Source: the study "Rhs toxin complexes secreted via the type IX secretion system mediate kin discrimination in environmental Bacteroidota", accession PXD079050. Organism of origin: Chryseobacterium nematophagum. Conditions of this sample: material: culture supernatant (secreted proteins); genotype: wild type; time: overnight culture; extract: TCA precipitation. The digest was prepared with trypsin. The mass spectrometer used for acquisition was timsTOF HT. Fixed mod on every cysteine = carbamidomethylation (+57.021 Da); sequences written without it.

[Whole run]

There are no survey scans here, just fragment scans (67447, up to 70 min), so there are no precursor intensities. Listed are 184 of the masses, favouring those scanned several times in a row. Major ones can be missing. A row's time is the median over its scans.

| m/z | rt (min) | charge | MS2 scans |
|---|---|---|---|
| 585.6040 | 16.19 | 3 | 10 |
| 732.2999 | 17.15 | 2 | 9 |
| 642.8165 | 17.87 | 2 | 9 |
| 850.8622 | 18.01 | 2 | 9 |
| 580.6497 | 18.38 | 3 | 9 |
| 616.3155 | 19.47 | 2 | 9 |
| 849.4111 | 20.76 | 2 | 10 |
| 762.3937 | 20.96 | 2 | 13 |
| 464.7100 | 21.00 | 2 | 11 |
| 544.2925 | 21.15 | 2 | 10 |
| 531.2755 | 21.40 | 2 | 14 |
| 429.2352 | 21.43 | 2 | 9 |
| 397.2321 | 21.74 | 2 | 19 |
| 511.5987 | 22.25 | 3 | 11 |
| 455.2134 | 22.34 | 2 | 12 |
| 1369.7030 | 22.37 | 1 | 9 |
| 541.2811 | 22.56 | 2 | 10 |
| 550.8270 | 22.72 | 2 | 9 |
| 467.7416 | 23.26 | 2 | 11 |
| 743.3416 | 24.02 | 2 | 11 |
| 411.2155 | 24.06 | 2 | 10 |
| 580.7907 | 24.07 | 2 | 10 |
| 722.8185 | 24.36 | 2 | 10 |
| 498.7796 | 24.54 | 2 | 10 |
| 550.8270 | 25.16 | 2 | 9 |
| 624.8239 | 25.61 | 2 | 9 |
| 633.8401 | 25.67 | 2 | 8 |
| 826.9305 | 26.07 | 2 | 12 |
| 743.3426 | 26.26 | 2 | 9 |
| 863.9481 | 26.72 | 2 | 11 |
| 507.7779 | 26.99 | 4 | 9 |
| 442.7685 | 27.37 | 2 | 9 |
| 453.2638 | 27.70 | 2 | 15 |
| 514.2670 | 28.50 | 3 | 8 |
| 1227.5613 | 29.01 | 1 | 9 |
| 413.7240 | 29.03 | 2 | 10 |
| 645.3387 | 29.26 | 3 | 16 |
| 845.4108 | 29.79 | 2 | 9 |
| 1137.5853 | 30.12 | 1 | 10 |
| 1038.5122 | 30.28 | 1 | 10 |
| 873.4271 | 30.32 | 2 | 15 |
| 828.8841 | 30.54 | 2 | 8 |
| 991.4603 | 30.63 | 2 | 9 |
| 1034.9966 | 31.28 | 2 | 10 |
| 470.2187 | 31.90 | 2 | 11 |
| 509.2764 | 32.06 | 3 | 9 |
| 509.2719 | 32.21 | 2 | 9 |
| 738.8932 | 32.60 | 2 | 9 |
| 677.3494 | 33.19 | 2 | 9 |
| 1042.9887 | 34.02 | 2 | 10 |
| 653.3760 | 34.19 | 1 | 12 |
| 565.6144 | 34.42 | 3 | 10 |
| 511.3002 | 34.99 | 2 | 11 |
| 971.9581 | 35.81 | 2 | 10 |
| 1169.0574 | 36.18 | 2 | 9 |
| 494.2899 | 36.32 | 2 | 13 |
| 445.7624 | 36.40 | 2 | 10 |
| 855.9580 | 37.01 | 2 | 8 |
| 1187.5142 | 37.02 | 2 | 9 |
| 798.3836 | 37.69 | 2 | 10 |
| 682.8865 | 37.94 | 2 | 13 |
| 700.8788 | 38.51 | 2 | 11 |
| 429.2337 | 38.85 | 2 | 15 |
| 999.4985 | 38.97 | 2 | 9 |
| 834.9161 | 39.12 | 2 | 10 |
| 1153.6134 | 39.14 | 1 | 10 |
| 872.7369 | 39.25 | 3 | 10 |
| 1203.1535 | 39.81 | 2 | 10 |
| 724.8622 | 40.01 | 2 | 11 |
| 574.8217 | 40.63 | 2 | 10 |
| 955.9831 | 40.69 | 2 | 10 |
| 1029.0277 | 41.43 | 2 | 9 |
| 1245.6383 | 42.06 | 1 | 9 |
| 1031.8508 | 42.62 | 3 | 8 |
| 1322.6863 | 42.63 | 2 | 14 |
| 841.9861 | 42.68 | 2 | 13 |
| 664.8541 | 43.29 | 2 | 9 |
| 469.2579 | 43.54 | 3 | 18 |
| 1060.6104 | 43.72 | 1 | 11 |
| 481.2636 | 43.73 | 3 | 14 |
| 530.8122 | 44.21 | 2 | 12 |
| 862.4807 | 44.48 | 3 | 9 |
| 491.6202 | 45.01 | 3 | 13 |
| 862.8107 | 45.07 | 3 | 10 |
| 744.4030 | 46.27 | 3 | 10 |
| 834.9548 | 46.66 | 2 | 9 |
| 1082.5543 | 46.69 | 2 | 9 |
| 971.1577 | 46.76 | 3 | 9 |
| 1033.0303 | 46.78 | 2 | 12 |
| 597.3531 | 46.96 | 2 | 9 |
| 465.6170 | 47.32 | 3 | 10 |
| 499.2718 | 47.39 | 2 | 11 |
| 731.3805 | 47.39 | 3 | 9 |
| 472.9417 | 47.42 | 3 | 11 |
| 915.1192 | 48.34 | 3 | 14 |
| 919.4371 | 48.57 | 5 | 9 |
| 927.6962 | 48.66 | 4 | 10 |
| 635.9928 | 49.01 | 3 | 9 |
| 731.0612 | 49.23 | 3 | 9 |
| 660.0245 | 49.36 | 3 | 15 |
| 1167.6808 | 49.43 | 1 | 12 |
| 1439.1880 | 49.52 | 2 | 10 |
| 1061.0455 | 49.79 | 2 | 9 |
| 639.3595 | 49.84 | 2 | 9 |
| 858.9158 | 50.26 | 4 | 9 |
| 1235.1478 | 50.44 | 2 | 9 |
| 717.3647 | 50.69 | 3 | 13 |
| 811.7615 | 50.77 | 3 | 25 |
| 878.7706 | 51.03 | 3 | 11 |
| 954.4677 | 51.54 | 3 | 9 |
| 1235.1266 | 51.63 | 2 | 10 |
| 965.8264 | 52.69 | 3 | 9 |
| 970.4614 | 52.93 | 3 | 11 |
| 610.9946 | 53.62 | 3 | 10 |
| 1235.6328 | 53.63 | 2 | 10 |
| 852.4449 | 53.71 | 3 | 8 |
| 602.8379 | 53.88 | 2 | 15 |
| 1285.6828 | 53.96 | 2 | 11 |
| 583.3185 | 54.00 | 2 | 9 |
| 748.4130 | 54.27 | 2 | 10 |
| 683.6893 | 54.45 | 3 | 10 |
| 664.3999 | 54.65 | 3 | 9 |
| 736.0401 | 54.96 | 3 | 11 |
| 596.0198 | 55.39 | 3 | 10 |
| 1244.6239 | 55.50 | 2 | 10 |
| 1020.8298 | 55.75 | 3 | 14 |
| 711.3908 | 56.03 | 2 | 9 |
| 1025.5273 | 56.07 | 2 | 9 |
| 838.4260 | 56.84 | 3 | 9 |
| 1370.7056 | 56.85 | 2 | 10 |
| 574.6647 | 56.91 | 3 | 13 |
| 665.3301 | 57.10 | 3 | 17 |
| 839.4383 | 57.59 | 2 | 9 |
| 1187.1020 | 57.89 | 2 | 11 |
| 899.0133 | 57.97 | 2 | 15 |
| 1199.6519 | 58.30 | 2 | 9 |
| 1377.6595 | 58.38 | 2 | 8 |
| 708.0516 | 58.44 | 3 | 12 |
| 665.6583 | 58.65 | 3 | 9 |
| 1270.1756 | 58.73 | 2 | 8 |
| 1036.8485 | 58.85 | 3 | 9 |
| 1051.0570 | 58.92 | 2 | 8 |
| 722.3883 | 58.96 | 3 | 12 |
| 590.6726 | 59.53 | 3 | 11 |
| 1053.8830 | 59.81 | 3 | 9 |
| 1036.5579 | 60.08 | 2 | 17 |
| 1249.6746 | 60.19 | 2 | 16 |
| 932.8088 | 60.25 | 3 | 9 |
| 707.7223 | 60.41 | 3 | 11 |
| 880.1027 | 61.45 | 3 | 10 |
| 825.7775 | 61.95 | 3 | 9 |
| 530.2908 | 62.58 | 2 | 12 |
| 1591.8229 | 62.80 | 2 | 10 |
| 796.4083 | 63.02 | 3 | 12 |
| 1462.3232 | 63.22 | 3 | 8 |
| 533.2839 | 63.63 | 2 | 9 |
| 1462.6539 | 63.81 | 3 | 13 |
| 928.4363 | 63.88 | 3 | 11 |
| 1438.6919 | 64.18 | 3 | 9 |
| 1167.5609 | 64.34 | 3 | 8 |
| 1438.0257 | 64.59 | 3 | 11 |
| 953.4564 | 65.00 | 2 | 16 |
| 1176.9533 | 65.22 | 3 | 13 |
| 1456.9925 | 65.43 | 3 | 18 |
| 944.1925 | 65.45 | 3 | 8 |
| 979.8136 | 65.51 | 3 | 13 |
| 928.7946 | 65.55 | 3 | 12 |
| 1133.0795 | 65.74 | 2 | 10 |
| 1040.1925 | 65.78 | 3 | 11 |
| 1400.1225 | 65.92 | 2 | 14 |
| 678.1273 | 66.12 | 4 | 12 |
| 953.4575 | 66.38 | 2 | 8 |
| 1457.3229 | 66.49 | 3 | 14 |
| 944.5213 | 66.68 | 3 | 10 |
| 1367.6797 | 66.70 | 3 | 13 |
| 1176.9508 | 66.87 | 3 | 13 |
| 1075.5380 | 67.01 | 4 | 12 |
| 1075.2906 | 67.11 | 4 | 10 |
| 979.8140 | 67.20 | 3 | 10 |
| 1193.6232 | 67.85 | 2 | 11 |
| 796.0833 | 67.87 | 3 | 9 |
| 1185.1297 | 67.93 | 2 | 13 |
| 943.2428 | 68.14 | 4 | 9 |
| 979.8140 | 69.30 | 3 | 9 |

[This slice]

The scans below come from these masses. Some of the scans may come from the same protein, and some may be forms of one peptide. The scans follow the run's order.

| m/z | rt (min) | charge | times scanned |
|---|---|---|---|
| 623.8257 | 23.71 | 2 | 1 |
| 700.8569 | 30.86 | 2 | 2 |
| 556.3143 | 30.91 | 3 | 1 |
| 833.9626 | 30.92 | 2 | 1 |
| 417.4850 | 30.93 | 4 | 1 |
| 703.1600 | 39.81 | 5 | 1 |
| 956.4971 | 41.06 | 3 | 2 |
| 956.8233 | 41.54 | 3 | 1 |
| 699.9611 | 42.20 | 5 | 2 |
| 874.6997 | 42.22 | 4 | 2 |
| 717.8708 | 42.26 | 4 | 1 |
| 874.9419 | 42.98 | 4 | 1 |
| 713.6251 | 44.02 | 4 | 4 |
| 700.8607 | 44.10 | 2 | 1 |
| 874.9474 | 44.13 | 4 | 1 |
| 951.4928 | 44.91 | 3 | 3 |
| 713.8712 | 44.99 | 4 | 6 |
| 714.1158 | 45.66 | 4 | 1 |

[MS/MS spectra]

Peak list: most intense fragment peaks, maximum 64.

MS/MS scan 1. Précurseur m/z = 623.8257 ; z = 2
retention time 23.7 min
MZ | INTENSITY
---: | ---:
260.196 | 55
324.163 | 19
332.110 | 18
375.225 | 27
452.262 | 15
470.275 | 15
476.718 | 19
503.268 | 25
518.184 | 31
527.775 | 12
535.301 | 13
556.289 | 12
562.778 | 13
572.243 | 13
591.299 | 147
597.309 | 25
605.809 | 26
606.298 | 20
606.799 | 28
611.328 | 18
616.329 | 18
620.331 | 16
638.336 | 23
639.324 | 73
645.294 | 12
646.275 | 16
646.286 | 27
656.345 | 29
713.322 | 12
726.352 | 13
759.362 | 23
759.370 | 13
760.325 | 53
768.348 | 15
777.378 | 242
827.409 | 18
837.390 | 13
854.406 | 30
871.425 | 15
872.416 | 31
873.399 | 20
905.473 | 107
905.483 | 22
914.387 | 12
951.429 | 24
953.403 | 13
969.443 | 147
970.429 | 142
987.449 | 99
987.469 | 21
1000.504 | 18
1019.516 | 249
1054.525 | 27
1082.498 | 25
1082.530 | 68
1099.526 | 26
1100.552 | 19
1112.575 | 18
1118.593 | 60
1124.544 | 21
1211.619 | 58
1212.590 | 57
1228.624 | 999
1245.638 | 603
Matches:
* QVNKWSEDIK - very high, 99%
Ions assigned:
260.196 → y2
324.163 → b3-H2O
332.110 → internal-SED
375.225 → y3
452.262 → b4-H2O
470.275 → b4
591.299 → y5
638.336 → b5-H2O
639.324 → b5-NH3
656.345 → b5
726.352 → b6-NH3
759.370 → y6-H2O
777.378 → y6
854.406 → b7-H2O
872.416 → b7
905.473 → y7
969.443 → b8-H2O
970.429 → b8-NH3
987.449 → b8
1019.516 → y8
1082.530 → b9-H2O
1100.552 → b9
1118.593 → y9

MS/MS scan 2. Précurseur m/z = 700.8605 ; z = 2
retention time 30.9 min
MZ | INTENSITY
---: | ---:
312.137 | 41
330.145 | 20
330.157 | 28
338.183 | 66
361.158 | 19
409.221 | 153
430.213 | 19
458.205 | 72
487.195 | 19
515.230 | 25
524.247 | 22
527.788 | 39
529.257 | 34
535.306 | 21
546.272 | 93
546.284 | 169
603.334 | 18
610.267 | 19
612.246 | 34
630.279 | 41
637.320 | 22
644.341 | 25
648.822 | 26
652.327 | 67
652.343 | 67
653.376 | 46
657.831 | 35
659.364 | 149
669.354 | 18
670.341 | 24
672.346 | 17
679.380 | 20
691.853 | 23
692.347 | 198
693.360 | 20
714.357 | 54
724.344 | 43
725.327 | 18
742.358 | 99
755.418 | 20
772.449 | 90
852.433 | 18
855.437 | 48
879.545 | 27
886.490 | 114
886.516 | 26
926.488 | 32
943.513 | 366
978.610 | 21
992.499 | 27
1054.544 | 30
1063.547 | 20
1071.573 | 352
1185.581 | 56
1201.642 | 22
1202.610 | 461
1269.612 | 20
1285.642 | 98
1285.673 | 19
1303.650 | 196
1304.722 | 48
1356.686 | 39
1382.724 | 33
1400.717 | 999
Matches:
* PTMQGNIIHAYR - very high, 99%
Ions assigned:
312.137 → b3-H2O
330.145 → b3
338.183 → y2
361.158 → internal-TMQ
409.221 → y3
430.213 → a4
458.205 → b4
515.230 → b5
529.257 → y4-NH3
546.284 → y4
612.246 → b6-NH3
652.327 → y11++
659.364 → y5
691.853 → parent-H2O++
692.347 → parent-NH3++
714.357 → a7
724.344 → b7-H2O
725.327 → b7-NH3
742.358 → b7
755.418 → y6-NH3
772.449 → y6
855.437 → b8
886.490 → y7
926.488 → y8-NH3
943.513 → y8
992.499 → b9
1054.544 → y9-NH3
1063.547 → b10
1071.573 → y9
1185.581 → y10-NH3
1202.610 → y10
1285.642 → y11-H2O
1303.650 → y11
1400.717 → parent

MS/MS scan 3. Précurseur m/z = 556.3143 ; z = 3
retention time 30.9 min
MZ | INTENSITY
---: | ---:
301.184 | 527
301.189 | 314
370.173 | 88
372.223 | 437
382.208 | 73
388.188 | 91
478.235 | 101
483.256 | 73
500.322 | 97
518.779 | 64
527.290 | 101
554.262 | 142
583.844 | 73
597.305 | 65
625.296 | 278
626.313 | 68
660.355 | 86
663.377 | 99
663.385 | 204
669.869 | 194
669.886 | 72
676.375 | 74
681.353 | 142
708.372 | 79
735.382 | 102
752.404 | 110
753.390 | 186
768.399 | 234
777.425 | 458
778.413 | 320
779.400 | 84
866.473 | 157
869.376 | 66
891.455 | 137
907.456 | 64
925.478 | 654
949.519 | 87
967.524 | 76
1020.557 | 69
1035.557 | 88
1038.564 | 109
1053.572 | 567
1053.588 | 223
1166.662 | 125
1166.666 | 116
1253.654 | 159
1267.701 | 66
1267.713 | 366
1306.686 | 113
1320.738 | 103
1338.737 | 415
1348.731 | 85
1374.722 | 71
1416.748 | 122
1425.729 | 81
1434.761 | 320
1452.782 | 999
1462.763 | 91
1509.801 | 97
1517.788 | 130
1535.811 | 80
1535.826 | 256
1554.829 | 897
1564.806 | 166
Matches:
* ITNATLKFDYKAPGK - very high, 99%
Ions assigned:
301.189 → y3
372.223 → y4
382.208 → b4-H2O
483.256 → b5-H2O
500.322 → y5
518.779 → y9-NH3++
527.290 → y9++
554.262 → internal-KFDY
663.385 → y6
669.869 → y12++
752.404 → b14-NH3++
768.399 → y14-H2O++
777.425 → y14++
778.413 → y7
907.456 → y8-H2O
925.478 → y8
1035.557 → y9-H2O
1053.572 → y9
1166.662 → y10
1267.701 → y11
1320.738 → y12-H2O
1338.737 → y12
1348.731 → b12-H2O
1434.761 → y13-H2O
1452.782 → y13
1535.826 → y14-H2O

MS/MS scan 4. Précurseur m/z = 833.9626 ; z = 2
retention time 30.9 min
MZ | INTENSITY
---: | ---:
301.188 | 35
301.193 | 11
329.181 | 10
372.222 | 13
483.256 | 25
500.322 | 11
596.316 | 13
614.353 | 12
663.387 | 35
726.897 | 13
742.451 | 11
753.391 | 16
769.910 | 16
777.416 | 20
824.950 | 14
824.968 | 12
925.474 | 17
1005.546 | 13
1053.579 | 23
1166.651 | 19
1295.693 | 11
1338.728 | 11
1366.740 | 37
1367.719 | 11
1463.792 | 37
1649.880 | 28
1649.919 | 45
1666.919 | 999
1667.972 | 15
Same neutral mass as scan 3, at another charge and at about the same time. Recurring here: scan 3's y4, y5, y6, y8, y9, y10, y12 and y14++.
Matches:
* ITNATLKFDYKAPGK - very high, 99%
Ions assigned:
301.188 → y3
329.181 → b3
372.222 → y4
483.256 → b5-H2O
500.322 → y5
614.353 → b6
663.387 → y6
726.897 → y13++
742.451 → b7
777.416 → y14++
824.950 → parent-H2O++
925.474 → y8
1053.579 → y9
1166.651 → y10
1295.693 → b11
1338.728 → y12
1366.740 → b12
1463.792 → b13
1666.919 → parent

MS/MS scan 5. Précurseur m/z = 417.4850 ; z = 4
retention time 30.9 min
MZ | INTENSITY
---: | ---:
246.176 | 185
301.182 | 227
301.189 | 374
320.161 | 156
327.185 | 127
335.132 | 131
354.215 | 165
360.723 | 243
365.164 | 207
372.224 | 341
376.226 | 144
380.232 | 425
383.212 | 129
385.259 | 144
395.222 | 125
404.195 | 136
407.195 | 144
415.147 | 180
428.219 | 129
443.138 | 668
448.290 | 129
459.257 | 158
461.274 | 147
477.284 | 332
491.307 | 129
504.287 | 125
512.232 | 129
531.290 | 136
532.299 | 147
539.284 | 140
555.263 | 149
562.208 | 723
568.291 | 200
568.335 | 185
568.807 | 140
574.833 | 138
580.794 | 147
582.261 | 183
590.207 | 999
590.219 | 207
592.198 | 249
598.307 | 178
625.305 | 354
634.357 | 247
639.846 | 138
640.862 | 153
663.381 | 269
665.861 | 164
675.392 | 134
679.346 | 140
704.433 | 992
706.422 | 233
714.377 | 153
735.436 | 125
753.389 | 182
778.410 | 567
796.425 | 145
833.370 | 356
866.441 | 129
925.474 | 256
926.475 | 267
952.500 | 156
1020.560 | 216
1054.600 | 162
The same neutral mass as scan 4, in a different charge state and at about the same time. Shared peaks include scan 4's y3, y4, y6 and y8.
Matches:
* ITNATLKFDYKAPGK - high, 90%
Ions assigned:
301.189 → y3
354.215 → y4-H2O
372.224 → y4
574.833 → y10-H2O++
634.357 → y11++
639.846 → b11-NH3++
663.381 → y6
778.410 → y7
925.474 → y8
926.475 → y8 iso1

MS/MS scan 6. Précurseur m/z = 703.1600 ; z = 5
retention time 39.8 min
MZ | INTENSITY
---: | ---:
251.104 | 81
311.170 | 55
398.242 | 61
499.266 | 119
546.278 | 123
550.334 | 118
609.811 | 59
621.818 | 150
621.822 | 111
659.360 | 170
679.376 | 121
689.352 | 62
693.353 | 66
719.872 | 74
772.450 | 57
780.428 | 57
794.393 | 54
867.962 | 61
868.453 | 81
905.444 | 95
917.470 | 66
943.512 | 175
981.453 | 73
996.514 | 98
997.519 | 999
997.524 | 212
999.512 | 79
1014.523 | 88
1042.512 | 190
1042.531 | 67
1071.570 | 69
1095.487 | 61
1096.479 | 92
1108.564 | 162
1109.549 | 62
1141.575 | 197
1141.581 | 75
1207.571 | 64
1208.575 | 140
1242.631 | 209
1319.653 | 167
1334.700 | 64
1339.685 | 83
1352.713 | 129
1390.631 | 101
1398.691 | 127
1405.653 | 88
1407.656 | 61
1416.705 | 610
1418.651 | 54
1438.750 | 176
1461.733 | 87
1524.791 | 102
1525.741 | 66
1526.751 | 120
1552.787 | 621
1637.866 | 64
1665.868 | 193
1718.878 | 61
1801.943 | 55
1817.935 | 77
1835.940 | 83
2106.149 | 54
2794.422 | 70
Compared with scan 2, this peptide measures about 2111.06 Da heavier. Recurring here: that scan's y4, y5, y6, y8 and y9.
Matches:
* TGTNDRFIHVTPVNLSTNQPTM[Oxidation]QGNIIHAYR - very high, 99%
Ions assigned:
311.170 → internal-PVN
398.242 → internal-GNII
546.278 → y4
609.811 → y10++
621.818 → b11++
659.360 → y5
719.872 → b13++
772.450 → y6
867.962 → b16-H2O++
868.453 → b16-NH3++
905.444 → b8
943.512 → y8
1042.512 → b9
1071.570 → y9
1141.575 → b10
1242.631 → b11
1319.653 → y11
1339.685 → b12
1352.713 → y12-CH4SO
1398.691 → y12-H2O
1416.705 → y12
1438.750 → b13
1524.791 → a14
1526.751 → y13-H2O
1552.787 → b14
1637.866 → a15
1665.868 → b15
1835.940 → b17-H2O

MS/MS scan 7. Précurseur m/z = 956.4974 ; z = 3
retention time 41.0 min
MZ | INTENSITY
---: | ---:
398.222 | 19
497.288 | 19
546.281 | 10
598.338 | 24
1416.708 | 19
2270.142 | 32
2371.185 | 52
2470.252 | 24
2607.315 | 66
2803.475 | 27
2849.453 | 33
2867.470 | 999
Compared with scan 6, the neutral mass is about 644.29 Da lighter. Recurring here: that scan's y4 and y12. Shifted by that mass: that scan's b9 to 398.222 (b3 here), b10 to 497.288 (b4 here), b11 to 598.338 (b5 here).
Matches:
* FIHVTPVNLSTNQPTM[Oxidation]QGNIIHAYR - high, 90%
Ions assigned:
398.222 → b3
497.288 → b4
546.281 → y4
598.338 → b5
1416.708 → y12
2270.142 → y20
2371.185 → y21
2470.252 → y22
2607.315 → y23
2867.470 → parent

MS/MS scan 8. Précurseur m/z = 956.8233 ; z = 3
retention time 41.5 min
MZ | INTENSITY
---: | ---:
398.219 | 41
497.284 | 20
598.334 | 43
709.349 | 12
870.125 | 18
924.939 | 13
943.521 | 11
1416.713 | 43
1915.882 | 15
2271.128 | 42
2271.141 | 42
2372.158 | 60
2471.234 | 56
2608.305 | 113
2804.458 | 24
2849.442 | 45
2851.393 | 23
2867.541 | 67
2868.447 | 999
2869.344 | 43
Matches:
* FIHVTPVNLSTNQPTM[Oxidation]Q[Deamidated]GNIIHAYR - very low, 30%
* FIHVTPVNLSTNQ[Deamidated]PTM[Oxidation]QGNIIHAYR - very low, 20%
* FIHVTPVNLSTN[Deamidated]QPTM[Oxidation]QGNIIHAYR - very low, 15%
* FIHVTPVN[Deamidated]LSTNQPTM[Oxidation]QGNIIHAYR - very low, 15%
Ions assigned, assuming the first:
398.219 → b3
497.284 → b4
598.334 → b5
709.349 → y12++
943.521 → y8
2271.128 → y20
2372.158 → y21
2471.234 → y22
2608.305 → y23
2868.447 → parent

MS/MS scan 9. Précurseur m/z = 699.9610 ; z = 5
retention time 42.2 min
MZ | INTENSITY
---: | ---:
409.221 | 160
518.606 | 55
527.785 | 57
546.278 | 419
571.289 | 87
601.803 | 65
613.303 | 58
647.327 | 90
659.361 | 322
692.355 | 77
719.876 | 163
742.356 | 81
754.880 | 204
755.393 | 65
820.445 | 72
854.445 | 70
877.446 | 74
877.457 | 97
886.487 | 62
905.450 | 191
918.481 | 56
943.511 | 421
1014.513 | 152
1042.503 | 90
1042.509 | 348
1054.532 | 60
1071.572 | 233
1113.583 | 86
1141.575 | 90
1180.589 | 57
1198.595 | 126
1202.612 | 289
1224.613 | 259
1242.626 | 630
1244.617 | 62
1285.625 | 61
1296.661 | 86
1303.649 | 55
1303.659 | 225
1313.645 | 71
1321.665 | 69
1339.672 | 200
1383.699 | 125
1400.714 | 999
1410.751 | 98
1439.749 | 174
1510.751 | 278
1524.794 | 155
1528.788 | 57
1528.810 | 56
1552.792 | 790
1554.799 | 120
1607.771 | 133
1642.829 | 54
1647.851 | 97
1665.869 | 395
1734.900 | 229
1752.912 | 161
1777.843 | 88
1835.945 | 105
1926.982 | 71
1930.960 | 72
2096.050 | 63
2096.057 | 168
Compared with scan 6, this peptide measures about 15.99 Da lighter. Recurring here: that scan's b12, b13++, b14, b15, y4, y5, y8 and y9. Moved by the same mass, divided by the ion's charge: scan 6's y10++ to 601.803, y11 to 1303.659, y12 to 1400.714.
Matches:
* TGTNDRFIHVTPVNLSTNQPTMQGNIIHAYR - very high, 99%
Ions assigned:
409.221 → y3
546.278 → y4
571.289 → b10++
601.803 → y10++
613.303 → b11-NH3++
659.361 → y5
692.355 → y12-NH3++
719.876 → b13++
877.457 → a8
886.487 → y7
905.450 → b8
918.481 → b17-H2O++
943.511 → y8
1014.513 → a9
1042.509 → b9
1054.532 → y9-NH3
1071.572 → y9
1113.583 → a10
1141.575 → b10
1202.612 → y10
1224.613 → b11-H2O
1242.626 → b11
1303.659 → y11
1321.665 → b12-H2O
1339.672 → b12
1383.699 → y12-NH3
1400.714 → y12
1510.751 → y13-H2O
1524.794 → a14
1528.788 → y13
1552.792 → b14
1642.829 → y14
1647.851 → b15-H2O
1665.869 → b15
1734.900 → b16-H2O
1752.912 → b16
1835.945 → b17-H2O
2096.050 → b19

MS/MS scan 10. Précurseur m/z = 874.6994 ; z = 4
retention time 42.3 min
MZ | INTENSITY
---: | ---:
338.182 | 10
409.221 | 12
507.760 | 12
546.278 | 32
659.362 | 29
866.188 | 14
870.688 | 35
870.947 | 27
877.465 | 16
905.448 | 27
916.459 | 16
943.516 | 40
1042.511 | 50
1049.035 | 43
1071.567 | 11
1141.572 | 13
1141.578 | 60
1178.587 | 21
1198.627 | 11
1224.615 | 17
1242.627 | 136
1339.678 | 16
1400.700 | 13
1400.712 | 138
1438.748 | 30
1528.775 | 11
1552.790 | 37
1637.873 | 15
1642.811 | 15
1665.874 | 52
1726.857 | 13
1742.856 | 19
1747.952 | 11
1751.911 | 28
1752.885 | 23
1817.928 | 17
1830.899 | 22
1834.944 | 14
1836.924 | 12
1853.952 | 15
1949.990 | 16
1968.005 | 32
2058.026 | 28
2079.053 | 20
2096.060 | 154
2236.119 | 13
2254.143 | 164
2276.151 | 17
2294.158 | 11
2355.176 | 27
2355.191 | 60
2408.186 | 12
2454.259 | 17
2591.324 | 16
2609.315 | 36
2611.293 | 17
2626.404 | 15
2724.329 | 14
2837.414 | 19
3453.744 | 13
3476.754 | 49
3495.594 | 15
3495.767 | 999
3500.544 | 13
Same neutral mass as scan 9, at another charge and at about the same time. Recurring here: scan 9's y3, y4, y5, y8, y9, y12, y13 and y14.
Matches:
* TGTNDRFIHVTPVNLSTNQPTMQGNIIHAYR - very high, 99%
Ions assigned:
338.182 → y2
409.221 → y3
546.278 → y4
659.362 → y5
905.448 → b8
943.516 → y8
1042.511 → b9
1071.567 → y9
1141.572 → b10
1224.615 → b11-H2O
1242.627 → b11
1339.678 → b12
1400.712 → y12
1438.748 → b13
1528.775 → y13
1552.790 → b14
1637.873 → a15
1642.811 → y14
1665.874 → b15
1830.899 → y16
1836.924 → b17-NH3
1853.952 → b17
1949.990 → b18-H2O
1968.005 → b18
2058.026 → y18
2096.060 → b19
2236.119 → y20-H2O
2254.143 → y20
2276.151 → b21-H2O
2294.158 → b21
2355.191 → y21
2408.186 → b22-NH3
2454.259 → y22
2591.324 → y23
2724.329 → b25
2837.414 → b26
3495.767 → parent

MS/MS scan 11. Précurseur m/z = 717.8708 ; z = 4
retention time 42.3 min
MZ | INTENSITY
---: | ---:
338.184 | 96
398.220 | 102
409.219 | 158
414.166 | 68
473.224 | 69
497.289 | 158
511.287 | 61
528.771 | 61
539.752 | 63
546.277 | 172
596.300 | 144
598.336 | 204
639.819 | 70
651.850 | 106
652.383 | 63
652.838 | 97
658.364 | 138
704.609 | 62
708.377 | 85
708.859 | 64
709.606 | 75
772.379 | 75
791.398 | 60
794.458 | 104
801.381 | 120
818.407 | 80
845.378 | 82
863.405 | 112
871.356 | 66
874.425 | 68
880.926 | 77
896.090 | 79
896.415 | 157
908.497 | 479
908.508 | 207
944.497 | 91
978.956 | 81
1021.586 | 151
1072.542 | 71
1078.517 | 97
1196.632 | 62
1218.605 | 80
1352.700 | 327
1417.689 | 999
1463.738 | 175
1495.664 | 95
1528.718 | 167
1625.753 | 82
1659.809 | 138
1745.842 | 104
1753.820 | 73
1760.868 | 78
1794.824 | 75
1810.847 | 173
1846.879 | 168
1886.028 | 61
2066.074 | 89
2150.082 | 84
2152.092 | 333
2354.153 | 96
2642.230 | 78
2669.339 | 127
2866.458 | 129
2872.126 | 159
Against scan 7, this peptide measures about 0.98 Da heavier. Shared peaks include scan 7's b3, b4, b5 and y4. Moved by the same mass: that scan's y12 to 1417.689.
Matches:
* FIHVTPVNLSTNQPTM[Oxidation]QGN[Deamidated]IIHAYR - high, 85%
Ions assigned:
338.184 → y2
398.220 → b3
409.219 → y3
497.289 → b4
511.287 → internal-PVNLS
546.277 → y4
598.336 → b5
791.398 → y21+++
794.458 → b7
880.926 → y15++
908.497 → b8
944.497 → y8
1021.586 → b9
1072.542 → y9
1078.517 → y19-H2O++
1352.700 → y24-NH3++
1417.689 → y12
1528.718 → y13-NH3
1659.809 → y14
1760.868 → y15
2354.153 → y21-H2O

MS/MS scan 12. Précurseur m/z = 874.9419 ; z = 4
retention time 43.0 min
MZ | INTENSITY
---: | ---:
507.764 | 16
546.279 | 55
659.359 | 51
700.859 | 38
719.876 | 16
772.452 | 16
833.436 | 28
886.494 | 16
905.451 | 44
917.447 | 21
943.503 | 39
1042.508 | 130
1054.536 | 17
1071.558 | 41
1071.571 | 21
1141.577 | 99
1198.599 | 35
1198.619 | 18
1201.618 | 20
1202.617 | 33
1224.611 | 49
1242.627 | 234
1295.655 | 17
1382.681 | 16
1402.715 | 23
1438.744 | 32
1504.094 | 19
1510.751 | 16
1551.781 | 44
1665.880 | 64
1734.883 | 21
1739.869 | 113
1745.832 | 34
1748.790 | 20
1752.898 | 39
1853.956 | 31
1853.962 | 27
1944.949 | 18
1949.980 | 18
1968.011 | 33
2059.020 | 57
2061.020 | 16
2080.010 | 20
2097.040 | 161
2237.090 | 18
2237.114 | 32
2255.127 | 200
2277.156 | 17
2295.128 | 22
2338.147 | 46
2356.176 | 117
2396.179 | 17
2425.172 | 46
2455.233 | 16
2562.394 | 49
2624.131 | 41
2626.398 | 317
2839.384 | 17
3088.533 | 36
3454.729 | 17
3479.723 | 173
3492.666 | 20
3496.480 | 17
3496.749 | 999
Relative to scan 9, the neutral mass is about 0.97 Da heavier. Shared peaks include that scan's b15, b16, y4, y5, y7, y8, y9 and y10. Moved by the same mass: that scan's b19 to 2097.040.
Matches:
* TGTNDRFIHVTPVNLSTNQ[Deamidated]PTMQGNIIHAYR - high, 85%
* TGTNDRFIHVTPVNLSTN[Deamidated]QPTMQGNIIHAYR - very low, 10%
Ions assigned, assuming the first:
546.279 → y4
659.359 → y5
700.859 → y12++
719.876 → b13++
772.452 → y6
833.436 → b15++
886.494 → y7
905.451 → b8
943.503 → y8
1042.508 → b9
1054.536 → y9-NH3
1071.571 → y9
1141.577 → b10
1202.617 → y10
1224.611 → b11-H2O
1242.627 → b11
1438.744 → b13
1665.880 → b15
1734.883 → b16-H2O
1752.898 → b16
1853.956 → b17
1944.949 → y17
1949.980 → b18-H2O
1968.011 → b18
2059.020 → y18
2080.010 → b19-NH3
2097.040 → b19
2237.114 → y20-H2O
2255.127 → y20
2277.156 → b21-H2O
2295.128 → b21
2338.147 → y21-H2O
2356.176 → y21
2455.233 → y22
3088.533 → b28
3496.749 → parent

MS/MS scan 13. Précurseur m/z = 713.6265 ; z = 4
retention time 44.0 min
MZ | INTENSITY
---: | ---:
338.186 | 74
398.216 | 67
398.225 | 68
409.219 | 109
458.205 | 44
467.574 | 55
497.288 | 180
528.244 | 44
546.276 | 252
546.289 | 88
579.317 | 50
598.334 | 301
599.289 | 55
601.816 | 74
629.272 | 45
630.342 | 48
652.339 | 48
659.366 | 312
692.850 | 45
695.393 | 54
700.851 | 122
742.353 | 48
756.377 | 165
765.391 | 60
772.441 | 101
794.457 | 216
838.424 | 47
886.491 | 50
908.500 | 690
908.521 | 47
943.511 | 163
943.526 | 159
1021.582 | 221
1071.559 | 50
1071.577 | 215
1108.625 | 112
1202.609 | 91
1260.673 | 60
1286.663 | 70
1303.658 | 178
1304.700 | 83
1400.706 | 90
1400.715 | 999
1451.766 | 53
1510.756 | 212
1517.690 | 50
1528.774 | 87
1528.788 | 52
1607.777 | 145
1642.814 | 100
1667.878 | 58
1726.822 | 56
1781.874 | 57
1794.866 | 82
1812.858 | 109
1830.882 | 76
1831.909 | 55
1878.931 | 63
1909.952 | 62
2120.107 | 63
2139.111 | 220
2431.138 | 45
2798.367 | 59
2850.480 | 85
Relative to scan 7, the neutral mass is about 15.99 Da lighter. Recurring here: that scan's b3, b4, b5 and y4. Moved by the same mass: that scan's y12 to 1400.706.
Matches:
* FIHVTPVNLSTNQPTMQGNIIHAYR - very high, 99%
Ions assigned:
338.186 → y2
398.216 → b3
409.219 → y3
458.205 → internal-QPTM
467.574 → y12+++
497.288 → b4
546.276 → y4
546.289 → b10-NH3++
598.334 → b5
601.816 → y10++
629.272 → internal-PTMQGN
652.339 → y11++
659.366 → y5
695.393 → b6
700.851 → y12++
756.377 → y13-NH3++
772.441 → y6
794.457 → b7
886.491 → y7
908.500 → b8
943.511 → y8
1021.582 → b9
1071.577 → y9
1108.625 → b10
1202.609 → y10
1303.658 → y11
1400.706 → y12
1451.766 → b13
1510.756 → y13-H2O
1528.774 → y13
1642.814 → y14
1726.822 → y15-NH3
1812.858 → y16-H2O
1830.882 → y16
2139.111 → y19-H2O

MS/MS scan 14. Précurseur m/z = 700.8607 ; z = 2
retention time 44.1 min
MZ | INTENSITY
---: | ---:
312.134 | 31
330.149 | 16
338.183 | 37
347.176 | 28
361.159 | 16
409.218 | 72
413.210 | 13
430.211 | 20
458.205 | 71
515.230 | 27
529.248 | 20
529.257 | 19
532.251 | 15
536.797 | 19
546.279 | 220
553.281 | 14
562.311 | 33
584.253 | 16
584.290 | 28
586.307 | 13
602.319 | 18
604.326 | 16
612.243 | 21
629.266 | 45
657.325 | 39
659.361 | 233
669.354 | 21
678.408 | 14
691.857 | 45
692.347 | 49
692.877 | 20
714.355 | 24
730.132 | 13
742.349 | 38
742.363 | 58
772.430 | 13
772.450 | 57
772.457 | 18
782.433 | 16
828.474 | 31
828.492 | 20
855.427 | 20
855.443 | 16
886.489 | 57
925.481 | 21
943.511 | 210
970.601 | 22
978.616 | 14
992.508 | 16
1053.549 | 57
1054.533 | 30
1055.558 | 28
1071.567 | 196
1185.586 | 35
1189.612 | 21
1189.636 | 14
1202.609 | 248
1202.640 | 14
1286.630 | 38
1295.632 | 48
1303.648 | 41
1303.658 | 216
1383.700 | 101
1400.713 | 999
The same precursor as scan 2, but 13 min later. Shared peaks include that scan's y4, y5, y6, y7, y8, y9, y10 and y11.
Matches:
* PTMQGNIIHAYR - very high, 99%
Ions assigned:
312.134 → b3-H2O
330.149 → b3
338.183 → y2
409.218 → y3
430.211 → a4
458.205 → b4
515.230 → b5
529.248 → y4-NH3
546.279 → y4
612.243 → b6-NH3
629.266 → b6
659.361 → y5
691.857 → parent-H2O++
692.347 → parent-NH3++
742.349 → b7
772.450 → y6
855.443 → b8
886.489 → y7
943.511 → y8
992.508 → b9
1054.533 → y9-NH3
1071.567 → y9
1185.586 → y10-NH3
1202.609 → y10
1286.630 → y11-NH3
1303.658 → y11
1400.713 → parent

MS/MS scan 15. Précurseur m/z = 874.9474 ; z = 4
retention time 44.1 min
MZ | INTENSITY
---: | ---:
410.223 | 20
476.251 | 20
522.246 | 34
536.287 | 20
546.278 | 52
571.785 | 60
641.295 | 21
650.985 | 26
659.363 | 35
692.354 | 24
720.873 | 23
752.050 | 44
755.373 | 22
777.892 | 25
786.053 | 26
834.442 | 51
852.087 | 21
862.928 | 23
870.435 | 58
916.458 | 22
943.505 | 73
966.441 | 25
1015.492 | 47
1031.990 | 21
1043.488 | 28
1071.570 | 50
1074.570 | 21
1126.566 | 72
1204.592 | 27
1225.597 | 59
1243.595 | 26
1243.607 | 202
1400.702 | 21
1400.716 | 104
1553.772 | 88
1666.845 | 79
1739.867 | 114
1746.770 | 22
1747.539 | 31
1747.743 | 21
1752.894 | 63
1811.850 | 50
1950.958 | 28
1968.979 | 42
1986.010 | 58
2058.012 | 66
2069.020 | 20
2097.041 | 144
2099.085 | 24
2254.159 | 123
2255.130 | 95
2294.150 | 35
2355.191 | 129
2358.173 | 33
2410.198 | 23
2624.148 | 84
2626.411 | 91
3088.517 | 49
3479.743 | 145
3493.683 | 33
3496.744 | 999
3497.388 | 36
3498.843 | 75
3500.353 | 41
The same precursor as scan 12. A modification may sit on another residue here, which would move the fragments between the two sites. Recurring here: scan 12's b19, b28, y4, y5, y8 and y9.
Matches:
* TGTN[Deamidated]DRFIHVTPVNLSTNQPTMQGNIIHAYR - moderate, 75%
Ions assigned:
522.246 → b9++
536.287 → y9++
546.278 → y4
571.785 → b10++
659.363 → y5
692.354 → y12-NH3++
752.050 → y20+++
852.087 → b23+++
870.435 → parent-H2O++++
943.505 → y8
1015.492 → a9
1043.488 → b9
1071.570 → y9
1204.592 → b22-H2O++
1225.597 → b11-H2O
1243.607 → b11
1400.716 → y12
1553.772 → b14
1666.845 → b15
1950.958 → b18-H2O
1968.979 → b18
2058.012 → y18
2097.041 → b19
2254.159 → y20
2355.191 → y21
3088.517 → b28
3496.744 → parent

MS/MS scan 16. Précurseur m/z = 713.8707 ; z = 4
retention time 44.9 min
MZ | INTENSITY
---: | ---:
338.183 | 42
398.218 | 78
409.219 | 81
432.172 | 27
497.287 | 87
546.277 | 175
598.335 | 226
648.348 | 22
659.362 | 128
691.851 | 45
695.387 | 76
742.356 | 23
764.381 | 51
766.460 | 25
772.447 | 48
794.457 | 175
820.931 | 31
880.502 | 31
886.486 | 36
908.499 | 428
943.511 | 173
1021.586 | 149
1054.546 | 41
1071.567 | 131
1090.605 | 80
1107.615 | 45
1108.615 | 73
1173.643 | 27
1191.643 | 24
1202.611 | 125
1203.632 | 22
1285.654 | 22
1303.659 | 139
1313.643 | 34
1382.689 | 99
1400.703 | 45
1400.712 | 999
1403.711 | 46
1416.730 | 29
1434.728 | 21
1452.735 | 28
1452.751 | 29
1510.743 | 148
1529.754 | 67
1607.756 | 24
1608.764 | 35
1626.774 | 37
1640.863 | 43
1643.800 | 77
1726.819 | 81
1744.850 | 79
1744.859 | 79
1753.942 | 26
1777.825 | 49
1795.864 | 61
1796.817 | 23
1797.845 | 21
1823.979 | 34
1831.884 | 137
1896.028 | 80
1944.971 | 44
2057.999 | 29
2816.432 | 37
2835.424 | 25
Compared with scan 13, this peptide measures about 0.98 Da heavier. Shared peaks include that scan's y5, y6, y7, y8, y9, y10, y11 and y12. Shifted by that mass: scan 13's b13 to 1452.751, y13 to 1529.754, y14 to 1643.800, y16 to 1831.884.
Matches:
* FIHVTPVNLSTNQ[Deamidated]PTMQGNIIHAYR - high, 90%
* FIHVTPVNLSTN[Deamidated]QPTMQGNIIHAYR - very low, 10%
Ions assigned, assuming the first:
338.183 → y2
398.218 → b3
409.219 → y3
432.172 → internal-STNQ[Deamidated]
497.287 → b4
546.277 → y4
598.335 → b5
659.362 → y5
691.851 → y12-H2O++
695.387 → b6
766.460 → a7
772.447 → y6
794.457 → b7
880.502 → a8
886.486 → y7
908.499 → b8
943.511 → y8
1021.586 → b9
1054.546 → y9-NH3
1071.567 → y9
1090.605 → b10-H2O
1108.615 → b10
1191.643 → b11-H2O
1202.611 → y10
1285.654 → y11-H2O
1303.659 → y11
1382.689 → y12-H2O
1400.712 → y12
1434.728 → b13-H2O
1452.751 → b13
1529.754 → y13
1626.774 → y14-NH3
1643.800 → y14
1726.819 → y15-H2O
1744.850 → y15
1831.884 → y16
1944.971 → y17

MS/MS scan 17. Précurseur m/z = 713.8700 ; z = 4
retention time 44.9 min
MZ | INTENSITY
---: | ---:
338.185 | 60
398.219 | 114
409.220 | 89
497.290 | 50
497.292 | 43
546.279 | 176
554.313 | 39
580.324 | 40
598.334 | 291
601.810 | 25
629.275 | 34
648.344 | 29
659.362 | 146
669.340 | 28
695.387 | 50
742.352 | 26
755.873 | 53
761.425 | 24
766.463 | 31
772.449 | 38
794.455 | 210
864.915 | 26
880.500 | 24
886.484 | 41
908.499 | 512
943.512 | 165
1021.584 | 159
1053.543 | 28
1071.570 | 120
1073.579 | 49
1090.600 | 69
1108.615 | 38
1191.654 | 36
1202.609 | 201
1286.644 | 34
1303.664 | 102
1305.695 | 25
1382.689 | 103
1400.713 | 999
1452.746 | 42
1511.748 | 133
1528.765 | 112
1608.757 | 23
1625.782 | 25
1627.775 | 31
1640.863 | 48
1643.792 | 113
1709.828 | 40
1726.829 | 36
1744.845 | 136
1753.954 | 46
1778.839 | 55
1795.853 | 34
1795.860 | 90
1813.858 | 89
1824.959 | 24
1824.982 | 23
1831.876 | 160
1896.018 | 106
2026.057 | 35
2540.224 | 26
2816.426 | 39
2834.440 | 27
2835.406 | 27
Same precursor as scan 16 and at about the same time. A modification may sit on another residue here, which would move the fragments between the two sites. The peaks in common include scan 16's y8, y9, y10, y11, y12, y14, y15 and y16.
Matches:
* FIHVTPVNLSTN[Deamidated]QPTMQGNIIHAYR - low, 55%
* FIHVTPVNLSTNQ[Deamidated]PTMQGNIIHAYR - low, 45%
Ions assigned, assuming the first:
338.185 → y2
398.219 → b3
409.220 → y3
497.290 → b4
546.279 → y4
580.324 → b5-H2O
598.334 → b5
601.810 → y10++
629.275 → internal-PTMQGN
659.362 → y5
695.387 → b6
766.463 → a7
772.449 → y6
794.455 → b7
880.500 → a8
886.484 → y7
908.499 → b8
943.512 → y8
1021.584 → b9
1071.570 → y9
1090.600 → b10-H2O
1108.615 → b10
1191.654 → b11-H2O
1202.609 → y10
1303.664 → y11
1382.689 → y12-H2O
1400.713 → y12
1452.746 → b13
1511.748 → y13-NH3
1528.765 → y13
1625.782 → y14-H2O
1643.792 → y14
1726.829 → y15-H2O
1744.845 → y15
1813.858 → y16-H2O
1831.876 → y16

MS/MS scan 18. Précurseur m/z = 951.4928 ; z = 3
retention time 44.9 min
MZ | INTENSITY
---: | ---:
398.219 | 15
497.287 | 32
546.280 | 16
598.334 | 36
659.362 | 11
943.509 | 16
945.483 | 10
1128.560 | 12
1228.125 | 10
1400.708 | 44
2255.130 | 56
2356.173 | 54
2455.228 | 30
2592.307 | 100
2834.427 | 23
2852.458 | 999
Matches:
* FIHVTPVNLSTNQ[Deamidated]PTMQGNIIHAYR - very low, 35%
* FIHVTPVNLSTN[Deamidated]QPTMQGNIIHAYR - very low, 25%
* FIHVTPVN[Deamidated]LSTNQPTMQGNIIHAYR - very low, 25%
Ions assigned, assuming the first:
398.219 → b3
497.287 → b4
546.280 → y4
598.334 → b5
659.362 → y5
943.509 → y8
945.483 → parent-H2O+++
1228.125 → y22++
1400.708 → y12
2255.130 → y20
2356.173 → y21
2455.228 → y22
2592.307 → y23
2852.458 → parent

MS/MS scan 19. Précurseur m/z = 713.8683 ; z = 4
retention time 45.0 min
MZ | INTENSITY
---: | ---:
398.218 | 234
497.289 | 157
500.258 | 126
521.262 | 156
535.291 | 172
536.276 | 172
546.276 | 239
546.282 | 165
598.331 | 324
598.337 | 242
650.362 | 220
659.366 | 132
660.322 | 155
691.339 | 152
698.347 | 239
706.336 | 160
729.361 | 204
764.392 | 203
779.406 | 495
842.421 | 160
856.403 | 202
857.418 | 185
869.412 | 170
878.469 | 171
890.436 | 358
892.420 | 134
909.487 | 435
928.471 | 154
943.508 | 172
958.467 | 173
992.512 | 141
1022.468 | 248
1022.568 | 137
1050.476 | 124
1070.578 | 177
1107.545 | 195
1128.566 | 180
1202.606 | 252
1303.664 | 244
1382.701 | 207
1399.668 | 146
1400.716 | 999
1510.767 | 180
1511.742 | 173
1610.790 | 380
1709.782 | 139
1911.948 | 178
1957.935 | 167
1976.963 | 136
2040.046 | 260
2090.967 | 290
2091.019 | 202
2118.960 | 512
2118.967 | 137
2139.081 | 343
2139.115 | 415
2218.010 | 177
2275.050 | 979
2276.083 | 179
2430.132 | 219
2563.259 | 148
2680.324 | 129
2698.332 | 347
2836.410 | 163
Same precursor as scan 16 and at about the same time. A modification may sit on another residue here, which would move the fragments between the two sites. Shared peaks include that scan's b4, b5, y4, y5, y8, y10, y11 and y12.
Matches:
* FIHVTPVN[Deamidated]LSTNQPTMQGNIIHAYR - high, 85%
Ions assigned:
398.218 → b3
497.289 → b4
546.276 → y4
598.337 → b5
659.366 → y5
909.487 → b8
943.508 → y8
1022.568 → b9
1202.606 → y10
1303.664 → y11
1382.701 → y12-H2O
1400.716 → y12
1510.767 → y13-H2O
1511.742 → y13-NH3

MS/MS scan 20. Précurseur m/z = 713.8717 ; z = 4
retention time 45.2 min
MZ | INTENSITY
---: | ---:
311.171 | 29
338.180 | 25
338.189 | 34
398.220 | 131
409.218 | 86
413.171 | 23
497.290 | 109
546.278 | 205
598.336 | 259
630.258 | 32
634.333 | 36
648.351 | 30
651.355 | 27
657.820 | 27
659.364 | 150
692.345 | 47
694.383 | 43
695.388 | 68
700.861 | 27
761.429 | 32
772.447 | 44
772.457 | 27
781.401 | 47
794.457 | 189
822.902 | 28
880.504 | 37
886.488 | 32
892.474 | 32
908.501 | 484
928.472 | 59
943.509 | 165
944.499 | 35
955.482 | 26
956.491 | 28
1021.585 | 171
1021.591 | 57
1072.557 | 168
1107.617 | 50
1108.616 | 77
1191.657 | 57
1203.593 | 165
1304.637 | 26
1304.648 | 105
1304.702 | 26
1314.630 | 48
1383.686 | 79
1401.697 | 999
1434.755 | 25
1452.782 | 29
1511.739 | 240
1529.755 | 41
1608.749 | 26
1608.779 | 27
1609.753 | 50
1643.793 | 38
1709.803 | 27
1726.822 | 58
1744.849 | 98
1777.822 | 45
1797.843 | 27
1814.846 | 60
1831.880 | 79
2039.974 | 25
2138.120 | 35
Same precursor as scan 16 and at about the same time. A modification may sit on another residue here, which would move the fragments between the two sites. The peaks in common include scan 16's y5, y6, y7, y8, y13, y14, y15 and y16.
Matches:
* FIHVTPVNLSTNQPTMQ[Deamidated]GNIIHAYR - very high, 98%
Ions assigned:
311.171 → internal-PVN
338.180 → y2
398.220 → b3
409.218 → y3
497.290 → b4
546.278 → y4
598.336 → b5
630.258 → internal-PTMQ[Deamidated]GN
659.364 → y5
692.345 → y12-H2O++
695.388 → b6
772.447 → y6
794.457 → b7
880.504 → a8
886.488 → y7
908.501 → b8
943.509 → y8
955.482 → b17++
1021.585 → b9
1072.557 → y9
1108.616 → b10
1191.657 → b11-H2O
1203.593 → y10
1304.637 → y11
1383.686 → y12-H2O
1401.697 → y12
1511.739 → y13-H2O
1529.755 → y13
1643.793 → y14
1726.822 → y15-H2O
1744.849 → y15
1814.846 → y16-NH3
1831.880 → y16

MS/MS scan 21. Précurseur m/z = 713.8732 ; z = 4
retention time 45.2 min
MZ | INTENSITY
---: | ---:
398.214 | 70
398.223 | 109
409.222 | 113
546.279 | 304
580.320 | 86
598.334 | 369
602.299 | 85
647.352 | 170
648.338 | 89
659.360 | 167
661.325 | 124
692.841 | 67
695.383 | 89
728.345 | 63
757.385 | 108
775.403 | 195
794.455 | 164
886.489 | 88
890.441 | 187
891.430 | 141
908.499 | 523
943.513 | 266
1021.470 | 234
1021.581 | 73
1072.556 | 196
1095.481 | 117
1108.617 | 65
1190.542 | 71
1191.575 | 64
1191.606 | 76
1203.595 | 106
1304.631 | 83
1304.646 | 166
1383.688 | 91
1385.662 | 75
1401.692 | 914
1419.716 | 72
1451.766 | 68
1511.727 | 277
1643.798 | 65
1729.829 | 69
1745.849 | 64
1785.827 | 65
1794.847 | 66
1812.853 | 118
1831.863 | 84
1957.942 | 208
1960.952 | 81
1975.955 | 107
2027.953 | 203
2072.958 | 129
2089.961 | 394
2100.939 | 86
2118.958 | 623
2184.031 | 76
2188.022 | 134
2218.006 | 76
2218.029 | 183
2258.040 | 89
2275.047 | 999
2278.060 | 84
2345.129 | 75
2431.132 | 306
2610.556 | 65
Same precursor as scan 20 and at about the same time. Shared peaks include that scan's y7, y8, y9, y10, y11, y12, y14 and y16.
Matches:
* FIHVTPVNLSTNQPTMQ[Deamidated]GNIIHAYR - very high, 99%
Ions assigned:
398.223 → b3
409.222 → y3
546.279 → y4
580.320 → b5-H2O
598.334 → b5
602.299 → y10++
659.360 → y5
692.841 → y12-NH3++
695.383 → b6
794.455 → b7
886.489 → y7
908.499 → b8
943.513 → y8
1021.581 → b9
1072.556 → y9
1108.617 → b10
1203.595 → y10
1304.646 → y11
1383.688 → y12-H2O
1401.692 → y12
1451.766 → b13
1511.727 → y13-H2O
1643.798 → y14
1831.863 → y16

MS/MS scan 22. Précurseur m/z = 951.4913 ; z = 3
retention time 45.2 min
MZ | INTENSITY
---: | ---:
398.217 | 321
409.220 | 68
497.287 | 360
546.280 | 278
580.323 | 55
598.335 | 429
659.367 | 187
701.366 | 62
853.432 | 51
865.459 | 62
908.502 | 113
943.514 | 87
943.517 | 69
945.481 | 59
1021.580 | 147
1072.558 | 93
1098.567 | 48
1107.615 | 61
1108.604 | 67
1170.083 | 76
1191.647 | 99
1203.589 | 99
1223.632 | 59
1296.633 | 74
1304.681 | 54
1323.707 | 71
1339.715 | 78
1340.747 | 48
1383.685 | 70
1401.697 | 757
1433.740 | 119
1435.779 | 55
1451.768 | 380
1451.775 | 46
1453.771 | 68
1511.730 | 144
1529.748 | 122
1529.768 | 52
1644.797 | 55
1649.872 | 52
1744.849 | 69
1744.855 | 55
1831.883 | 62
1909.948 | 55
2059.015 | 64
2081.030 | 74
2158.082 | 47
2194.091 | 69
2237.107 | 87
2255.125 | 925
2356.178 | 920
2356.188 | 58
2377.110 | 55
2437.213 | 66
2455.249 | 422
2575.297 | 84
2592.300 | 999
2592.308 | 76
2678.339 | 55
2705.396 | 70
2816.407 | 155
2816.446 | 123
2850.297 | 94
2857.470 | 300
The same neutral mass as scan 16, at another charge and at about the same time. A modification may sit on another residue here, which would move the fragments between the two sites. The peaks in common include that scan's b10, y3, y4, y5, y8, y13, y15 and y16.
Matches:
* FIHVTPVNLSTNQPTMQ[Deamidated]GNIIHAYR - very high, 98%
Ions assigned:
398.217 → b3
409.220 → y3
497.287 → b4
546.280 → y4
580.323 → b5-H2O
598.335 → b5
659.367 → y5
908.502 → b8
943.514 → y8
945.481 → parent-H2O+++
1021.580 → b9
1072.558 → y9
1108.604 → b10
1170.083 → y21-NH3++
1191.647 → b11-H2O
1203.589 → y10
1323.707 → b12
1383.685 → y12-H2O
1401.697 → y12
1433.740 → b13-H2O
1451.768 → b13
1511.730 → y13-H2O
1529.748 → y13
1649.872 → b15
1744.849 → y15
1831.883 → y16
1909.948 → b17
2059.015 → y18
2081.030 → b19
2158.082 → y19
2194.091 → b20
2237.107 → y20-H2O
2255.125 → y20
2356.178 → y21
2437.213 → y22-H2O
2455.249 → y22
2575.297 → y23-NH3
2592.300 → y23
2678.339 → b24
2705.396 → y24

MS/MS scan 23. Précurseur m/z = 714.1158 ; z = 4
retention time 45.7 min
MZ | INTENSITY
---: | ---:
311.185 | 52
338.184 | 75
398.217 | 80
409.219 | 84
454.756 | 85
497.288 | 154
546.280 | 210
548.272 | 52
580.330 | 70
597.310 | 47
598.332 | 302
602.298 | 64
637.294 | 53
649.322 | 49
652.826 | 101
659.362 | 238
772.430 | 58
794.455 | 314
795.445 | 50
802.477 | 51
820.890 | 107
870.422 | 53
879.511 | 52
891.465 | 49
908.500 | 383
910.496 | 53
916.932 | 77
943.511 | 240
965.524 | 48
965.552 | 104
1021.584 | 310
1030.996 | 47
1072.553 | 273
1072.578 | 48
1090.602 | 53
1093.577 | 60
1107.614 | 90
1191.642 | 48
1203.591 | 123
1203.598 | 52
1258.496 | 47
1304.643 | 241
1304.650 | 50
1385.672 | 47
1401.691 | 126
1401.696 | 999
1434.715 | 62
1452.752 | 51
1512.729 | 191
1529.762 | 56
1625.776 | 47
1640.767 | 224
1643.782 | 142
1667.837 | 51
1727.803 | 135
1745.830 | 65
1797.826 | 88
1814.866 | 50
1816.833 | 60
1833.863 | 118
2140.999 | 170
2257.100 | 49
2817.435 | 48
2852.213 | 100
Against scan 21, this peptide measures about 0.97 Da heavier. Shared peaks include scan 21's y4, y5, y8, y9, y10, y10++, y11 and y12. Shifted by that mass: scan 21's b13 to 1452.752.
Matches:
* FIHVTPVNLSTN[Deamidated]QPTMQ[Deamidated]GNIIHAYR - moderate, 65%
* FIHVTPVNLSTNQ[Deamidated]PTMQ[Deamidated]GNIIHAYR - very low, 30%
Ions assigned, assuming the first:
338.184 → y2
398.217 → b3
409.219 → y3
454.756 → b8++
497.288 → b4
546.280 → y4
580.330 → b5-H2O
598.332 → b5
602.298 → y10++
649.322 → y17+++
652.826 → y11++
659.362 → y5
794.455 → b7
908.500 → b8
916.932 → y16++
943.511 → y8
1021.584 → b9
1072.553 → y9
1090.602 → b10-H2O
1191.642 → b11-H2O
1203.591 → y10
1304.643 → y11
1401.696 → y12
1452.752 → b13
1512.729 → y13-NH3
1529.762 → y13
1727.803 → y15-H2O
1745.830 → y15
1814.866 → y16-H2O

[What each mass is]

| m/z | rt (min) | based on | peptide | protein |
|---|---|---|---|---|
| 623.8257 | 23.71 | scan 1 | QVNKWSEDIK | T9SS C-terminal target domain-containing protein (A0A3M7LG42) |
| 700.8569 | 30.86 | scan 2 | PTMQGNIIHAYR | T9SS C-terminal target domain-containing protein (A0A3M7LG42) |
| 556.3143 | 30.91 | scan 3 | ITNATLKFDYKAPGK | T9SS C-terminal target domain-containing protein (A0A3M7LG42) |
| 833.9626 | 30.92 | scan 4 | ITNATLKFDYKAPGK | T9SS C-terminal target domain-containing protein (A0A3M7LG42) |
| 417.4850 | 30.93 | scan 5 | ITNATLKFDYKAPGK | T9SS C-terminal target domain-containing protein (A0A3M7LG42) |
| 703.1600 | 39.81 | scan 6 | TGTNDRFIHVTPVNLSTNQPTM[Oxidation]QGNIIHAYR | T9SS C-terminal target domain-containing protein (A0A3M7LG42) |
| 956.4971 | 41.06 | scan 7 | FIHVTPVNLSTNQPTM[Oxidation]QGNIIHAYR | T9SS C-terminal target domain-containing protein (A0A3M7LG42) |
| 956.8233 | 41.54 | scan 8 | FIHVTPVNLSTNQPTM[Oxidation]Q[Deamidated]GNIIHAYR (only a guess) | T9SS C-terminal target domain-containing protein (A0A3M7LG42), if the peptide is right |
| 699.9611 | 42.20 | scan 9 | TGTNDRFIHVTPVNLSTNQPTMQGNIIHAYR | T9SS C-terminal target domain-containing protein (A0A3M7LG42) |
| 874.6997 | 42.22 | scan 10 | TGTNDRFIHVTPVNLSTNQPTMQGNIIHAYR | T9SS C-terminal target domain-containing protein (A0A3M7LG42) |
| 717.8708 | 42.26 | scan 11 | FIHVTPVNLSTNQPTM[Oxidation]QGN[Deamidated]IIHAYR | T9SS C-terminal target domain-containing protein (A0A3M7LG42) |
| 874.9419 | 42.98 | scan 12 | TGTNDRFIHVTPVNLSTNQ[Deamidated]PTMQGNIIHAYR (site uncertain) | T9SS C-terminal target domain-containing protein (A0A3M7LG42) |
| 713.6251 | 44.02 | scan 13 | FIHVTPVNLSTNQPTMQGNIIHAYR | T9SS C-terminal target domain-containing protein (A0A3M7LG42) |
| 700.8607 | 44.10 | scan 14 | PTMQGNIIHAYR | T9SS C-terminal target domain-containing protein (A0A3M7LG42) |
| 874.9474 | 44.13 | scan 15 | TGTN[Deamidated]DRFIHVTPVNLSTNQPTMQGNIIHAYR (uncertain) | T9SS C-terminal target domain-containing protein (A0A3M7LG42), if the peptide is right |
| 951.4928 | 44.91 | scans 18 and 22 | FIHVTPVNLSTNQPTMQ[Deamidated]GNIIHAYR | T9SS C-terminal target domain-containing protein (A0A3M7LG42) |
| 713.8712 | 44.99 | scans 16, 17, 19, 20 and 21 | FIHVTPVNLSTNQPTMQ[Deamidated]GNIIHAYR | T9SS C-terminal target domain-containing protein (A0A3M7LG42) |
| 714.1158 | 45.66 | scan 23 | FIHVTPVNLSTN[Deamidated]QPTMQ[Deamidated]GNIIHAYR (site uncertain) | T9SS C-terminal target domain-containing protein (A0A3M7LG42) |

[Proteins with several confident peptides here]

- Scans 1, 2, 3, 4, 5, 6, 7, 9, 10, 11, 12, 13, 14, 16, 17, 18, 19, 20, 21, 22 and 23: 5 peptides of T9SS C-terminal target domain-containing protein (D1632_03715, A0A3M7LG42). These scans cover residues 51-91 and 99-113 of its 301 residues. Scans 8 and 15 may belong here too.